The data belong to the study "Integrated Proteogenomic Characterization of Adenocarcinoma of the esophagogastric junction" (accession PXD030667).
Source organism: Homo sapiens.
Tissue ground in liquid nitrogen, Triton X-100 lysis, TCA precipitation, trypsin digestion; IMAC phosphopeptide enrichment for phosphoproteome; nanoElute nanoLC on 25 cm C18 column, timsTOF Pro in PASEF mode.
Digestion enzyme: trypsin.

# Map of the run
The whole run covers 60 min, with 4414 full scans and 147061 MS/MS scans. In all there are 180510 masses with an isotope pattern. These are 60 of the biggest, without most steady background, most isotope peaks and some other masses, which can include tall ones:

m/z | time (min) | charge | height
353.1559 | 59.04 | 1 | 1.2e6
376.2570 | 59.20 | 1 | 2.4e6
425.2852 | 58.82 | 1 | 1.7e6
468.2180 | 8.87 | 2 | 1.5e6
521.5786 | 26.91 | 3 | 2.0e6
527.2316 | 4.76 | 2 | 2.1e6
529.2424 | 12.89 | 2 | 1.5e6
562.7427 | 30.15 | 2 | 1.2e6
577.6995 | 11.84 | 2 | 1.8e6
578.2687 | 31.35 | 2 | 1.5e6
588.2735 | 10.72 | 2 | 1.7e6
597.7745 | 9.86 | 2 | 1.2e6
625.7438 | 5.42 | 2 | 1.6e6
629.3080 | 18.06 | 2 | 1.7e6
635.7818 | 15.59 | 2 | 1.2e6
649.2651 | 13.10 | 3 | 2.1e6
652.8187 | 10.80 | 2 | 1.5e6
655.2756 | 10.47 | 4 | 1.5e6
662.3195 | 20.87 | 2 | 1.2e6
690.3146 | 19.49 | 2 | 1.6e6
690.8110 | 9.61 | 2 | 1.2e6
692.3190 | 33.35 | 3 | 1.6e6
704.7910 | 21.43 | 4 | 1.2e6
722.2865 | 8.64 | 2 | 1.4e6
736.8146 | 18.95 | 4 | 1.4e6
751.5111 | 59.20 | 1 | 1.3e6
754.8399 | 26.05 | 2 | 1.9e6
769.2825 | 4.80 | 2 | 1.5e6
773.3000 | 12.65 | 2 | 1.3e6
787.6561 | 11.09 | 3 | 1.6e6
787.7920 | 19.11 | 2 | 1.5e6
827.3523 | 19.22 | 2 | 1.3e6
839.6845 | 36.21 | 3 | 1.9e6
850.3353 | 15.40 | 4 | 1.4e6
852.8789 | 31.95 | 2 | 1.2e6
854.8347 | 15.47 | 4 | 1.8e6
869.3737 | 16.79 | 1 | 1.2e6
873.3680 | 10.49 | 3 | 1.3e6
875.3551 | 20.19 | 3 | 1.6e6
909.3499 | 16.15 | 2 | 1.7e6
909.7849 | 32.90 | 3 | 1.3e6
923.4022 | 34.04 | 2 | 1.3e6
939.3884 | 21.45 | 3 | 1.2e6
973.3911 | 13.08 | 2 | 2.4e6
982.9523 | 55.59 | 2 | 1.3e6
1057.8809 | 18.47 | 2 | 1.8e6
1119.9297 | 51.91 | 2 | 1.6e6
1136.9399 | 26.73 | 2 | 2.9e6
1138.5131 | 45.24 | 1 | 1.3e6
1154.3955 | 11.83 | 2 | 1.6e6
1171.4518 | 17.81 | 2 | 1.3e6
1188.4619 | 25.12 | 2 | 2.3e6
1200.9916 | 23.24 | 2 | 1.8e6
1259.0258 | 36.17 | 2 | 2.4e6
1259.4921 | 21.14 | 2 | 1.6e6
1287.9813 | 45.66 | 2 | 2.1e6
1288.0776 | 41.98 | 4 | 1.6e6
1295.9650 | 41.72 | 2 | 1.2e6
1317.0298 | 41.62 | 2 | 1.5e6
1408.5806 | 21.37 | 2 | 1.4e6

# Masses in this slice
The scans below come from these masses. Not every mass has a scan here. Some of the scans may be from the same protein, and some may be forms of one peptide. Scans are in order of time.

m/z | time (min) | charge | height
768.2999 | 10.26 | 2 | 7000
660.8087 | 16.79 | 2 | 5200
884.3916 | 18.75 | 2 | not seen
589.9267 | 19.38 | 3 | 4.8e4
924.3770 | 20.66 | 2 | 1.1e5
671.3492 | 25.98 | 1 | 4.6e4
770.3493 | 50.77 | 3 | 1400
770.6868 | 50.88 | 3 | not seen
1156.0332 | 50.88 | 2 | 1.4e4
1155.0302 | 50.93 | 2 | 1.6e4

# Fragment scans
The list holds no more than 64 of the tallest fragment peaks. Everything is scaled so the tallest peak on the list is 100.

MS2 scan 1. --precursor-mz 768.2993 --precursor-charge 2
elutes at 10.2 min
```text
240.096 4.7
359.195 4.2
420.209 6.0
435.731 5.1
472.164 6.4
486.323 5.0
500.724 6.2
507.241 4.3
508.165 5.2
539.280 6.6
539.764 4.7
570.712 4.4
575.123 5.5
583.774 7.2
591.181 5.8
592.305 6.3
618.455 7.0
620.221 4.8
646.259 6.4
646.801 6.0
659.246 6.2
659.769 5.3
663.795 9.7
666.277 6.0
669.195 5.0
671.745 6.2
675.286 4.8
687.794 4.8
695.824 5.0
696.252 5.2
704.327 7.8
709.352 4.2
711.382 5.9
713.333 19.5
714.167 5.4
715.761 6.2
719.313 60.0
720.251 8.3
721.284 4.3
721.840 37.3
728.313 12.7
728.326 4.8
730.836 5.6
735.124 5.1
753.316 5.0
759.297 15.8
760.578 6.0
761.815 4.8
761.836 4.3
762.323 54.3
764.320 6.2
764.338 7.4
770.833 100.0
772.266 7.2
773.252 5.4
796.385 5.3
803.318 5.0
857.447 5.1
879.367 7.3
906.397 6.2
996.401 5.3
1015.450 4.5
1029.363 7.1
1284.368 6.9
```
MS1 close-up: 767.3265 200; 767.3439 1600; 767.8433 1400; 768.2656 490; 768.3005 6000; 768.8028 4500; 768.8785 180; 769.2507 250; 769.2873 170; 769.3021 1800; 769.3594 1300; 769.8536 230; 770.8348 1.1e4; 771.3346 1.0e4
Peak assignments: 420.209: y4 | 507.241: y5 +S | 764.338: y7 +EQ | 879.367: y8 +D | 659.246: y11++ +RS(ph)D | 772.266: b6 | 1029.363: b8 +EQ | 803.318: b7-H3PO4 | 646.259: b12-H3PO4++ | 719.313: prec-H3PO4++ | 759.297: prec-H2O++
ID: FARS(ph)DDEQSSADK (99%)
Source protein: Aryl hydrocarbon receptor nuclear translocator (ARNT, P27540)

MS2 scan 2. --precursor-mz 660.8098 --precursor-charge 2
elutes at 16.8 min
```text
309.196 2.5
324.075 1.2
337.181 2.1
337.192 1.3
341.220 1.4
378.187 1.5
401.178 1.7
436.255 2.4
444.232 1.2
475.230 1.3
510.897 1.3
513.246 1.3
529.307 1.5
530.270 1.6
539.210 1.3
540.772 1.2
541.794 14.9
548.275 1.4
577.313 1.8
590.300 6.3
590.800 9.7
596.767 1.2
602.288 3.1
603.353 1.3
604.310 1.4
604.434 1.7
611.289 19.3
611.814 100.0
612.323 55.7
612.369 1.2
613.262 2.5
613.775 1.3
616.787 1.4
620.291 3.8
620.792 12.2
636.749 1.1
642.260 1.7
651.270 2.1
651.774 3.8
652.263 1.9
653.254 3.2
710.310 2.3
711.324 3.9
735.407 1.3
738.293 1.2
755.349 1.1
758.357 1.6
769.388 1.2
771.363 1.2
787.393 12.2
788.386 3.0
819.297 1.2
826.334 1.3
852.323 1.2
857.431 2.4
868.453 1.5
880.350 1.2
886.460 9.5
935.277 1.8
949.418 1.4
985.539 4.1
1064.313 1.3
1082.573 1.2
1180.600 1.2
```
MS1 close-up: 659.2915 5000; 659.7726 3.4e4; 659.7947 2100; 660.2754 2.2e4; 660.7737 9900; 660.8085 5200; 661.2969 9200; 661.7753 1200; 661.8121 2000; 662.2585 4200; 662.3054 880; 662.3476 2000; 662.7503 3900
Peak assignments: 529.307: y4 | 787.393: y6 +EE | 886.460: y7 +V | 1082.573: y9 +PV | 541.794: y9++ | 769.388: y6-H2O | 868.453: y7-H2O | 436.255: b5-H3PO4
ID: AS(ph)PVVEERPEK (98%)
Source protein: Isoform 4 of Leucine-rich repeat flightless-interacting protein 1 (LRRFIP1, Q32MZ4-4)

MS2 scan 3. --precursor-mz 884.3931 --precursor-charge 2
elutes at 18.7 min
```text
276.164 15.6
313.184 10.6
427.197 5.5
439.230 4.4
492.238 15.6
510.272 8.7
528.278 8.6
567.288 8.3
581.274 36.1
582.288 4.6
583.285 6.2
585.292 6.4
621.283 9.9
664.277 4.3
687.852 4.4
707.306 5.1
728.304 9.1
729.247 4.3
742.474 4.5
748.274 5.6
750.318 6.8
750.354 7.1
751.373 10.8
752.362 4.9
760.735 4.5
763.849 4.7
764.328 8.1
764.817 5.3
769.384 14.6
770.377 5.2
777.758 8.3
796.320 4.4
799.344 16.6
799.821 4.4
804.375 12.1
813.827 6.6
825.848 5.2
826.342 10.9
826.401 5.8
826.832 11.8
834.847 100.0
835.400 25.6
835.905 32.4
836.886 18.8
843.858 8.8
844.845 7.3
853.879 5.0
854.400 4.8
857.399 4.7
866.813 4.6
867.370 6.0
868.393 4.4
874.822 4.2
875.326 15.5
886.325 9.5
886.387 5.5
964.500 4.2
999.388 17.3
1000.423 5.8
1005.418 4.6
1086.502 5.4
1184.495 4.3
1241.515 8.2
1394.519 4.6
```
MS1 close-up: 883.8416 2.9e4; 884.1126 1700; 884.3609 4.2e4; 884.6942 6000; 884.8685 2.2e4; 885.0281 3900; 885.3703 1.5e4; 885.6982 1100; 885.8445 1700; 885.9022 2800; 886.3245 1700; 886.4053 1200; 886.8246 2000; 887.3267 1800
Peak assignments: 427.197: y3 +HDR | 581.274: y5 +PG | 748.274: y6 +S(ph) | 999.388: y9 +PPG | 664.277: y13++ | 728.304: y15++ +AG | 799.344: y17++ +AA | 834.847: y18++ +A | 313.184: b4 | 528.278: b7 +AGS | 585.292: b8 +G | 769.384: b10 +PS | 707.306: y7-H3PO4 | 804.375: y8-H3PO4 | 750.354: y17-H3PO4++ | 825.848: y18-H2O++ | 826.342: y18-NH3++ | 510.272: b7-H2O | 567.288: b8-H2O | 751.373: b10-H2O | 835.400: prec-H3PO4++ | 835.905: prec-H3PO4++ iso1
ID: VAAAAGSGPSPPGS(ph)PGHDR (99%)
Source protein: Phosphatidylinositol 4-kinase type 2-alpha (PI4K2A, Q9BTU6)

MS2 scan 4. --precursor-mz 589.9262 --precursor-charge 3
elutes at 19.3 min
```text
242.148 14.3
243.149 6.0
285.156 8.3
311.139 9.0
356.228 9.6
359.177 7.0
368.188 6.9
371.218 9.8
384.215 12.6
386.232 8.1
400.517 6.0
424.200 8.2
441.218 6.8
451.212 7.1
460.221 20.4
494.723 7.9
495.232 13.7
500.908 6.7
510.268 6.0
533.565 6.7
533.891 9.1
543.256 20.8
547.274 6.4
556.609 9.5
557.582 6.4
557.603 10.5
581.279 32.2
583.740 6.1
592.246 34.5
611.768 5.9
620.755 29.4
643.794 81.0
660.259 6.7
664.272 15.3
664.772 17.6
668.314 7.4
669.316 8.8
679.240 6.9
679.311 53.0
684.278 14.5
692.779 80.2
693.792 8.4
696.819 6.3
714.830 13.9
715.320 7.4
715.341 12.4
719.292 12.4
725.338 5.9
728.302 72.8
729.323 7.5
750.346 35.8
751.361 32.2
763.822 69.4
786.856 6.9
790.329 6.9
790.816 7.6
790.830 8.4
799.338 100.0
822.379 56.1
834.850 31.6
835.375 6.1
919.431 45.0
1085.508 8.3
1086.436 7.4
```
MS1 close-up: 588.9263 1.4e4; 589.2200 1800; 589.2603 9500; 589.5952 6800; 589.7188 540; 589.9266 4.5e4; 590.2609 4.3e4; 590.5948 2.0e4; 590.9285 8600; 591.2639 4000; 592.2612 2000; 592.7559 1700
The same neutral mass as scan 3, in a different charge state. A modification may sit on another residue here, which would move the fragments between the two sites. The peaks in common include scan 3's y5, y13++, y15++, y17++ and y18++.
Peak assignments: 581.279: y5 | 668.314: y6 +S | 725.338: y7 +G | 822.379: y8 +P | 919.431: y9 +P | 460.221: y9++ | 1086.436: y10 +S(ph) | 592.246: y11++ +P | 620.755: y12++ +G | 664.272: y13++ +S | 692.779: y14++ +G | 728.302: y15++ +A | 763.822: y16++ +A | 799.338: y17++ +A | 834.850: y18++ +A | 242.148: b3 +VAA | 451.212: y9-H2O++ | 1085.508: y11-H3PO4 | 543.256: y11-H3PO4++ | 583.740: y11-NH3++ | 643.794: y14-H3PO4++ | 684.278: y14-NH3++ | 679.311: y15-H3PO4++ | 719.292: y15-H2O++ | 714.830: y16-H3PO4++ | 750.346: y17-H3PO4++ | 790.329: y17-H2O++ | 790.830: y17-NH3++ | 510.268: b7-H2O | 751.361: b10-H3PO4 | 285.156: AAAA internal | 664.772: y13++ iso1
ID: VAAAAGSGPS(ph)PPGSPGHDR (99%)
Source protein: Phosphatidylinositol 4-kinase type 2-alpha (PI4K2A, Q9BTU6)

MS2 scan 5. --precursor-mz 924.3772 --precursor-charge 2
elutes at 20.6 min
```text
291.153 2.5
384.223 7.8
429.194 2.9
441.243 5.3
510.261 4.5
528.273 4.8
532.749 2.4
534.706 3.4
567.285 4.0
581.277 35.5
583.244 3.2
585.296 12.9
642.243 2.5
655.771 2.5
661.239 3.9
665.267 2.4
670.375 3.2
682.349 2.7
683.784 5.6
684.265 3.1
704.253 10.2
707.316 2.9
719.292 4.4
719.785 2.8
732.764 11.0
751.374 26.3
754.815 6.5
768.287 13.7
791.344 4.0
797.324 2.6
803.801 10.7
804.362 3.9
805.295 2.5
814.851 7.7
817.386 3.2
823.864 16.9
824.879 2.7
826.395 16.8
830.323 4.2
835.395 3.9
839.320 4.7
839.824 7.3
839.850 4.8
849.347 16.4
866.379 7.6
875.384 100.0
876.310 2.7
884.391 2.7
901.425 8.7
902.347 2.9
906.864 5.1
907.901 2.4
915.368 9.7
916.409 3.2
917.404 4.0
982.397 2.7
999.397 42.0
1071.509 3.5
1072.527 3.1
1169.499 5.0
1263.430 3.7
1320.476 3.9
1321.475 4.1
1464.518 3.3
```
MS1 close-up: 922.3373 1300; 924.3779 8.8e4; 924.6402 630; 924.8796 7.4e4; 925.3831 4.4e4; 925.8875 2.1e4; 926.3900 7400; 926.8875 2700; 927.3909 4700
Relative to scan 3, this peptide measures about 79.97 Da heavier. Recurring here: scan 3's b7, b8, y5 and y9. Shifted by that mass, divided by the ion's charge: scan 3's b10 to 849.347, y13++ to 704.253, y15++ to 768.287, y17++ to 839.320.
Peak assignments: 581.277: y5 | 805.295: y7 +GS(ph) | 902.347: y8 +P | 999.397: y9 +P | 1320.476: y12 +GPS(ph) | 704.253: y13++ +S | 1464.518: y14 +G | 732.764: y14++ | 768.287: y15++ +A | 803.801: y16++ +A | 839.320: y17++ +A | 384.223: b5 | 441.243: b6 +G | 528.273: b7 +S | 585.296: b8 +G | 682.349: b9 +P | 849.347: b10 +S(ph) | 707.316: y7-H3PO4 | 804.362: y8-H3PO4 | 901.425: y9-H3PO4 | 583.244: y11-H3PO4++ | 683.784: y14-H3PO4++ | 719.292: y15-H3PO4++ | 754.815: y16-H3PO4++ | 830.323: y17-H2O++ | 510.261: b7-H2O | 567.285: b8-H2O | 751.374: b10-H3PO4 | 1169.499: b14-H3PO4 | 875.384: prec-H3PO4++ | 915.368: prec-H2O++ | 839.824: y17++ iso1 | 1321.475: y12 iso1
ID: VAAAAGSGPS(ph)PPGS(ph)PGHDR (99%)
Source protein: Phosphatidylinositol 4-kinase type 2-alpha (PI4K2A, Q9BTU6)

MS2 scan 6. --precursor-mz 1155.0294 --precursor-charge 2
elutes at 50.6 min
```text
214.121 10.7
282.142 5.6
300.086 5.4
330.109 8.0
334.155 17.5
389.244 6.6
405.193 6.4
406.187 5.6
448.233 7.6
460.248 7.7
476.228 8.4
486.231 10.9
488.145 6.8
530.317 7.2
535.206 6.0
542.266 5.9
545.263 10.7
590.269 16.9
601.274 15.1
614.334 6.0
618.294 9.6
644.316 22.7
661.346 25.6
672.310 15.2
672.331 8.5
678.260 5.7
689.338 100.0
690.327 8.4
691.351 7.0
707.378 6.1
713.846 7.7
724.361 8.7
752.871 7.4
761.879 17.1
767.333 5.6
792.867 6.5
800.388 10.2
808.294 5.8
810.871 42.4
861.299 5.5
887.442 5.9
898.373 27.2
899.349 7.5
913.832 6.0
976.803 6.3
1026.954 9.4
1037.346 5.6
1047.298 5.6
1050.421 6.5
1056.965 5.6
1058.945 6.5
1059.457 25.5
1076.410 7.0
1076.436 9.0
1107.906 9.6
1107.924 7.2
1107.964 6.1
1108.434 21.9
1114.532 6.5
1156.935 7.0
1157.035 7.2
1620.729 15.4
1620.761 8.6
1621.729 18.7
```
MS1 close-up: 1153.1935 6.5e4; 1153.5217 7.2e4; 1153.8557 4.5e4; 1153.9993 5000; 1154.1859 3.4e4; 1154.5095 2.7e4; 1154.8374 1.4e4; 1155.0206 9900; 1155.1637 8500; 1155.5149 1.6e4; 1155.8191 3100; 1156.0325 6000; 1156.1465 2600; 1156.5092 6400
Peak assignments: 460.248: y4 | 898.373: y8 | 1620.729: y15 | 810.871: y15++ | 334.155: b2 +FW | 405.193: b3 +A | 476.228: b4 +A | 590.269: b5 +N | 689.338: b6 +V | 800.388: y8-H3PO4 | 761.879: y15-H3PO4++ | 672.310: b6-NH3 | 448.233: a4 | 661.346: a6 | 1621.729: y15 iso1
ID: FWAANVPPSEALQPSSS(ph)PSTR (60%) or FWAANVPPSEALQPSS(ph)SPSTR (15%) or FWAANVPPSEALQPS(ph)SSPSTR (15%)
The peaks do not settle the modification site.
Source protein: Arf-GAP with Rho-GAP domain, ANK repeat and PH domain-containing protein 1 (ARAP1, Q96P48)

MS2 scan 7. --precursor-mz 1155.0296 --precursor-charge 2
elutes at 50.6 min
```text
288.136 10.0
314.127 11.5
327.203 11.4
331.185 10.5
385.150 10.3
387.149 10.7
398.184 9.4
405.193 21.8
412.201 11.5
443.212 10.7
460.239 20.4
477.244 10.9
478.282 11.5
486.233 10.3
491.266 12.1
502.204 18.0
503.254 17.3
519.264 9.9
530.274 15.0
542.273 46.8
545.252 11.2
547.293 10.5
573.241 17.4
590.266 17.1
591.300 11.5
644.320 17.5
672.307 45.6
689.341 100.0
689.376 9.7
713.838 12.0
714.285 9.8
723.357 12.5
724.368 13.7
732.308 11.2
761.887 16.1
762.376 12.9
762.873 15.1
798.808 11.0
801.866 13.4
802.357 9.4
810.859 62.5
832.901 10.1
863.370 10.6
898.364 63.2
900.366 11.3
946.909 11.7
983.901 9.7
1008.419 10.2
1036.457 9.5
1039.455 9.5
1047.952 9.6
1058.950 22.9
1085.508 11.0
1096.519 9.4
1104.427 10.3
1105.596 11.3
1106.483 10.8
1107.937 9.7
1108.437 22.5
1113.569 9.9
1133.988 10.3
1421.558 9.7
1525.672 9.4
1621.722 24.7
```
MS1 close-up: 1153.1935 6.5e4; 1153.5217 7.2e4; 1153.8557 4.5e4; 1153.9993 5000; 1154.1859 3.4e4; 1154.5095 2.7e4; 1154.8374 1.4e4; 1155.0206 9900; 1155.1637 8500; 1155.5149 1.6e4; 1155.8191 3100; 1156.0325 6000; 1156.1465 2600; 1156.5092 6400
Peak assignments: 547.293: y5 | 714.285: y6 +S(ph) | 898.364: y8 +PS | 810.859: y15++ | 405.193: b3 +FWA | 590.266: b5 +AN | 689.341: b6 +V | 1008.419: y9-H2O | 761.887: y15-H3PO4++ | 801.866: y15-H2O++ | 802.357: y15-NH3++ | 573.241: b5-NH3 | 672.307: b6-NH3
ID: FWAANVPPSEALQPSS(ph)SPSTR (30%) or FWAANVPPSEALQPSSSPS(ph)TR (25%) or FWAANVPPSEALQPSSS(ph)PSTR (20%) or FWAANVPPSEALQPSSSPST(ph)R (10%)
The peaks do not settle the modification site.
Source protein: Arf-GAP with Rho-GAP domain, ANK repeat and PH domain-containing protein 1 (ARAP1, Q96P48)

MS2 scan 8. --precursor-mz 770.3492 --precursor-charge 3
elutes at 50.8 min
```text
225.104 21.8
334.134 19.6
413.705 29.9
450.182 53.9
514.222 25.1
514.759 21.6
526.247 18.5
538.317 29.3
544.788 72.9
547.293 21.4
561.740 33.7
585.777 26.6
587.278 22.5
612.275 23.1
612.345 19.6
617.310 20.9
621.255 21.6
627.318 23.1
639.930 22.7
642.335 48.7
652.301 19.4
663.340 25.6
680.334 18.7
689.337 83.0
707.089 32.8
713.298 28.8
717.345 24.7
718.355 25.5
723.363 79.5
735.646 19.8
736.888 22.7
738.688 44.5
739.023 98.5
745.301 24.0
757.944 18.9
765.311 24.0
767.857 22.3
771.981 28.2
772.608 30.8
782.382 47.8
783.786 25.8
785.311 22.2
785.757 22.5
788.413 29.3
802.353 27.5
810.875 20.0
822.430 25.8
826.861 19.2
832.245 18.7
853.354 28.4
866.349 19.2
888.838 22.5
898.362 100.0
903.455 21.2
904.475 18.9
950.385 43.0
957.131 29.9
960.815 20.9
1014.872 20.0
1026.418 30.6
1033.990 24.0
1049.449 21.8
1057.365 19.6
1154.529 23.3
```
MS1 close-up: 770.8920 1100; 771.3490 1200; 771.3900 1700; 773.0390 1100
Peak assignments: 898.362: y8 | 1026.418: y9 +Q | 810.875: y15++ | 689.337: b6 | 561.740: y10-NH3++ | 802.353: y15-NH3++
ID: FWAANVPPSEALQPSSS(ph)PSTR (35%) or FWAANVPPSEALQPSS(ph)SPSTR (10%) or FWAANVPPSEALQPS(ph)SSPSTR (5%)
The peaks do not settle the modification site.
Source protein: Arf-GAP with Rho-GAP domain, ANK repeat and PH domain-containing protein 1 (ARAP1, Q96P48), if the peptide is right

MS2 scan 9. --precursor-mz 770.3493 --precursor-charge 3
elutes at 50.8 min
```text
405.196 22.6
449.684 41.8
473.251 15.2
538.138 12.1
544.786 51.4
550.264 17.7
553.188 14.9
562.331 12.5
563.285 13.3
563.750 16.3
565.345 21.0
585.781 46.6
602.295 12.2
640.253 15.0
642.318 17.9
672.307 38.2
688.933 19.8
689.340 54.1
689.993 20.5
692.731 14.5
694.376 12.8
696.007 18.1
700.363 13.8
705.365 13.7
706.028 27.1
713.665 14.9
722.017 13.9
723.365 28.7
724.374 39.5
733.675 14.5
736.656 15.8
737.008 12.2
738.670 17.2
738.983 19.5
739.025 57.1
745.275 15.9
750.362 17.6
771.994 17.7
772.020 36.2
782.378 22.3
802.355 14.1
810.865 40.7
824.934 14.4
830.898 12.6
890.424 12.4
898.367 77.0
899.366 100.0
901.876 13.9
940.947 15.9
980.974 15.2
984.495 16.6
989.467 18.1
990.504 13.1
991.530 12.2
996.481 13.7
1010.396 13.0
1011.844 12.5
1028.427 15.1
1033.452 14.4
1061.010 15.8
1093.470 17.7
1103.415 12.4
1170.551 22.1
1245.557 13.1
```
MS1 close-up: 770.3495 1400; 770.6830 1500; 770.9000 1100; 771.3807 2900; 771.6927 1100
Peak assignments: 898.367: y8 | 449.684: y8++ | 810.865: y15++ | 405.196: b3 +FWA | 689.340: b6 +ANV | 1170.551: b11 | 802.355: y15-NH3++ | 672.307: b6-NH3
ID: FWAANVPPSEALQPSSS(ph)PSTR (35%) or FWAANVPPSEALQPSS(ph)SPSTR (15%) or FWAANVPPSEALQPS(ph)SSPSTR (5%)
The peaks do not settle the modification site.
Source protein: Arf-GAP with Rho-GAP domain, ANK repeat and PH domain-containing protein 1 (ARAP1, Q96P48), if the peptide is right

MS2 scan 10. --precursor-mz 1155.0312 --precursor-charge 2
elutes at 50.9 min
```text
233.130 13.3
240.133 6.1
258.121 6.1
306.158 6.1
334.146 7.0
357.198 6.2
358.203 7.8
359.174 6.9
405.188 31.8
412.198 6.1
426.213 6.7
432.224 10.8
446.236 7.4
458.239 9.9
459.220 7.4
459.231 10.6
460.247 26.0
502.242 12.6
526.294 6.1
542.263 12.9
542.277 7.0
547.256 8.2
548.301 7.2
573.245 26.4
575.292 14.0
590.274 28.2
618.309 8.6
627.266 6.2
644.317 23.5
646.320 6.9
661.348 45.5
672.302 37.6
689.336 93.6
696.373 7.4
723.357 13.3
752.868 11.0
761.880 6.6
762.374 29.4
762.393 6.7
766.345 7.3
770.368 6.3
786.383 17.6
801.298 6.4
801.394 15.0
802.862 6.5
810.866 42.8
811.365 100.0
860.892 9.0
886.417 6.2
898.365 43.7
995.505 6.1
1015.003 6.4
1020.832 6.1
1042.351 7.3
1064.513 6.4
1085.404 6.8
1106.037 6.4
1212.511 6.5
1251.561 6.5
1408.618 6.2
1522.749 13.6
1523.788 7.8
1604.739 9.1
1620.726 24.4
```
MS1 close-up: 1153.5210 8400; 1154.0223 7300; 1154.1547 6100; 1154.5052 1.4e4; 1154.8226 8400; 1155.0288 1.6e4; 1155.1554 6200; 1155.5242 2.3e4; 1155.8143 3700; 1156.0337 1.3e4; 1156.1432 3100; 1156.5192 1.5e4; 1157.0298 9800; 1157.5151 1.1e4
Peak assignments: 460.247: y4 | 801.298: y7 +SSS(ph) | 898.365: y8 +P | 1620.726: y15 | 810.866: y15++ | 405.188: b3 +FWA | 590.274: b5 +AN | 689.336: b6 +V | 786.383: b7 +P | 1408.618: y13-H2O | 1522.749: y15-H3PO4 | 761.880: y15-H3PO4++ | 573.245: b5-NH3 | 672.302: b6-NH3 | 306.158: a2 | 1106.037: prec-H3PO4++ | 258.121: WA internal
ID: FWAANVPPSEALQPSSS(ph)PSTR (65%) or FWAANVPPSEALQPS(ph)SSPSTR (10%) or FWAANVPPSEALQPSS(ph)SPSTR (10%)
The peaks do not settle the modification site.
Source protein: Arf-GAP with Rho-GAP domain, ANK repeat and PH domain-containing protein 1 (ARAP1, Q96P48)

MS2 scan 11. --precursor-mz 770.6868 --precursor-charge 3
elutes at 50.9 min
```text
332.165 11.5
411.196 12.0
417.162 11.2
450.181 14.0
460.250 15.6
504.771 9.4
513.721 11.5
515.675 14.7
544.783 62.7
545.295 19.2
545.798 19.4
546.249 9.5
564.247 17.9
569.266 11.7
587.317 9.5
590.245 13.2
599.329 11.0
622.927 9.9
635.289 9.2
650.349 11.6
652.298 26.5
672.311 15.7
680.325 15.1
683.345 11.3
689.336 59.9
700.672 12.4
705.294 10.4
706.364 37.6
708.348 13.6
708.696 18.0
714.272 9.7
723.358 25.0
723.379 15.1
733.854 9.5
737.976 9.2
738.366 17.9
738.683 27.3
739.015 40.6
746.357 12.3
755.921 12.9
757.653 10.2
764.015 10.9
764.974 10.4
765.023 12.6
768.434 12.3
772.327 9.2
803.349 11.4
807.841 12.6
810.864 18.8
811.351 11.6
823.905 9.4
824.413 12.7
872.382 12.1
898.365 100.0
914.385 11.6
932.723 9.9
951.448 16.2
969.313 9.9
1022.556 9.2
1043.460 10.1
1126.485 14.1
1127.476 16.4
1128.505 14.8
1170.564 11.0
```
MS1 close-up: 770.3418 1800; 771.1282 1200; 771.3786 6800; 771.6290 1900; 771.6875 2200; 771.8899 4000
Peak assignments: 460.250: y4 | 714.272: y6 +SS(ph) | 898.365: y8 +PS | 513.721: y9++ +Q | 810.864: y15++ | 689.336: b6 | 1170.564: b11 | 705.294: y13-NH3++ | 672.311: b6-NH3
ID: FWAANVPPSEALQPSSS(ph)PSTR picked at isotope +1 (55%) or FWAANVPPSEALQPSS(ph)SPSTR picked at isotope +1 (20%)
The peaks do not settle the modification site.
Source protein: Arf-GAP with Rho-GAP domain, ANK repeat and PH domain-containing protein 1 (ARAP1, Q96P48), if the peptide is right

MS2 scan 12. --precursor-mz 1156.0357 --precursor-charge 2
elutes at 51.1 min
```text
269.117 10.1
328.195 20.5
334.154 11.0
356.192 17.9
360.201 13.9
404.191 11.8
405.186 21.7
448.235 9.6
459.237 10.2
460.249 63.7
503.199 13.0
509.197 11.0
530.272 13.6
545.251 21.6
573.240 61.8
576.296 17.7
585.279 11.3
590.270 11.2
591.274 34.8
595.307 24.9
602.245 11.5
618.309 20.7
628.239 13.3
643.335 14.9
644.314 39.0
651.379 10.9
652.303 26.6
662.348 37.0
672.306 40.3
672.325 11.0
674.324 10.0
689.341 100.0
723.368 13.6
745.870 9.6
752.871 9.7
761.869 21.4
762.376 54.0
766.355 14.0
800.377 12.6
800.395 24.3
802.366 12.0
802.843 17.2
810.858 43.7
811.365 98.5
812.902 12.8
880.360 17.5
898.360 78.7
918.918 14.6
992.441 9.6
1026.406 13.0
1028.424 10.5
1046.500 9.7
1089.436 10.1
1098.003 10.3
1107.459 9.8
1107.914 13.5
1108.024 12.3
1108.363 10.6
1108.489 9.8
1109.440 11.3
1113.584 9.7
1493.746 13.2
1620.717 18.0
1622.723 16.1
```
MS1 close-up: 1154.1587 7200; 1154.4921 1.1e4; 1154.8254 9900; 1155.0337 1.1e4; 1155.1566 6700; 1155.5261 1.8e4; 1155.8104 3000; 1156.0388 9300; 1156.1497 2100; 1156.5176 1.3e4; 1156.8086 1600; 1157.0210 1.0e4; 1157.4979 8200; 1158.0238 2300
Peak assignments: 460.249: y4 | 898.360: y8 | 1026.406: y9 +Q | 1620.717: y15 | 810.858: y15++ | 334.154: b2 +FW | 405.186: b3 +A | 590.270: b5 +AN | 689.341: b6 +V | 800.395: y8-H3PO4 | 880.360: y8-H2O | 761.869: y15-H3PO4++ | 573.240: b5-NH3 | 672.306: b6-NH3 | 356.192: AANV internal | 595.307: PPSEAL internal | 591.274: b5 iso1 | 762.376: y15-H3PO4++ iso1 | 811.365: y15++ iso1
ID: FWAANVPPSEALQPSSS(ph)PSTR picked at isotope +2 (75%) or FWAANVPPSEALQPSS(ph)SPSTR picked at isotope +2 (10%) or FWAANVPPSEALQPS(ph)SSPSTR picked at isotope +2 (5%)
The peaks do not settle the modification site.
Source protein: Arf-GAP with Rho-GAP domain, ANK repeat and PH domain-containing protein 1 (ARAP1, Q96P48)

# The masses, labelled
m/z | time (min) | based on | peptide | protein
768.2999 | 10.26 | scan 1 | FARS(ph)DDEQSSADK | ARNT
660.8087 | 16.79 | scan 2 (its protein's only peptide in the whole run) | AS(ph)PVVEERPEK | LRRFIP1 (rests on one peptide)
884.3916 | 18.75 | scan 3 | VAAAAGSGPSPPGS(ph)PGHDR | PI4K2A
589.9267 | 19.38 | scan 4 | VAAAAGSGPS(ph)PPGSPGHDR | PI4K2A
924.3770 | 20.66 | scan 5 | VAAAAGSGPS(ph)PPGS(ph)PGHDR | PI4K2A
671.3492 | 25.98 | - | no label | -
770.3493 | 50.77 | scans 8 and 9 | FWAANVPPSEALQPSSS(ph)PSTR (only a guess) | ARAP1, if the peptide is right
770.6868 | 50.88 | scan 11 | FWAANVPPSEALQPSSS(ph)PSTR picked at isotope +1 (uncertain) | ARAP1, if the peptide is right
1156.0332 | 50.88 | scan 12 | FWAANVPPSEALQPSSS(ph)PSTR picked at isotope +2 (site uncertain) | ARAP1
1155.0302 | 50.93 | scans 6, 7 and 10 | FWAANVPPSEALQPSSS(ph)PSTR (site uncertain) | ARAP1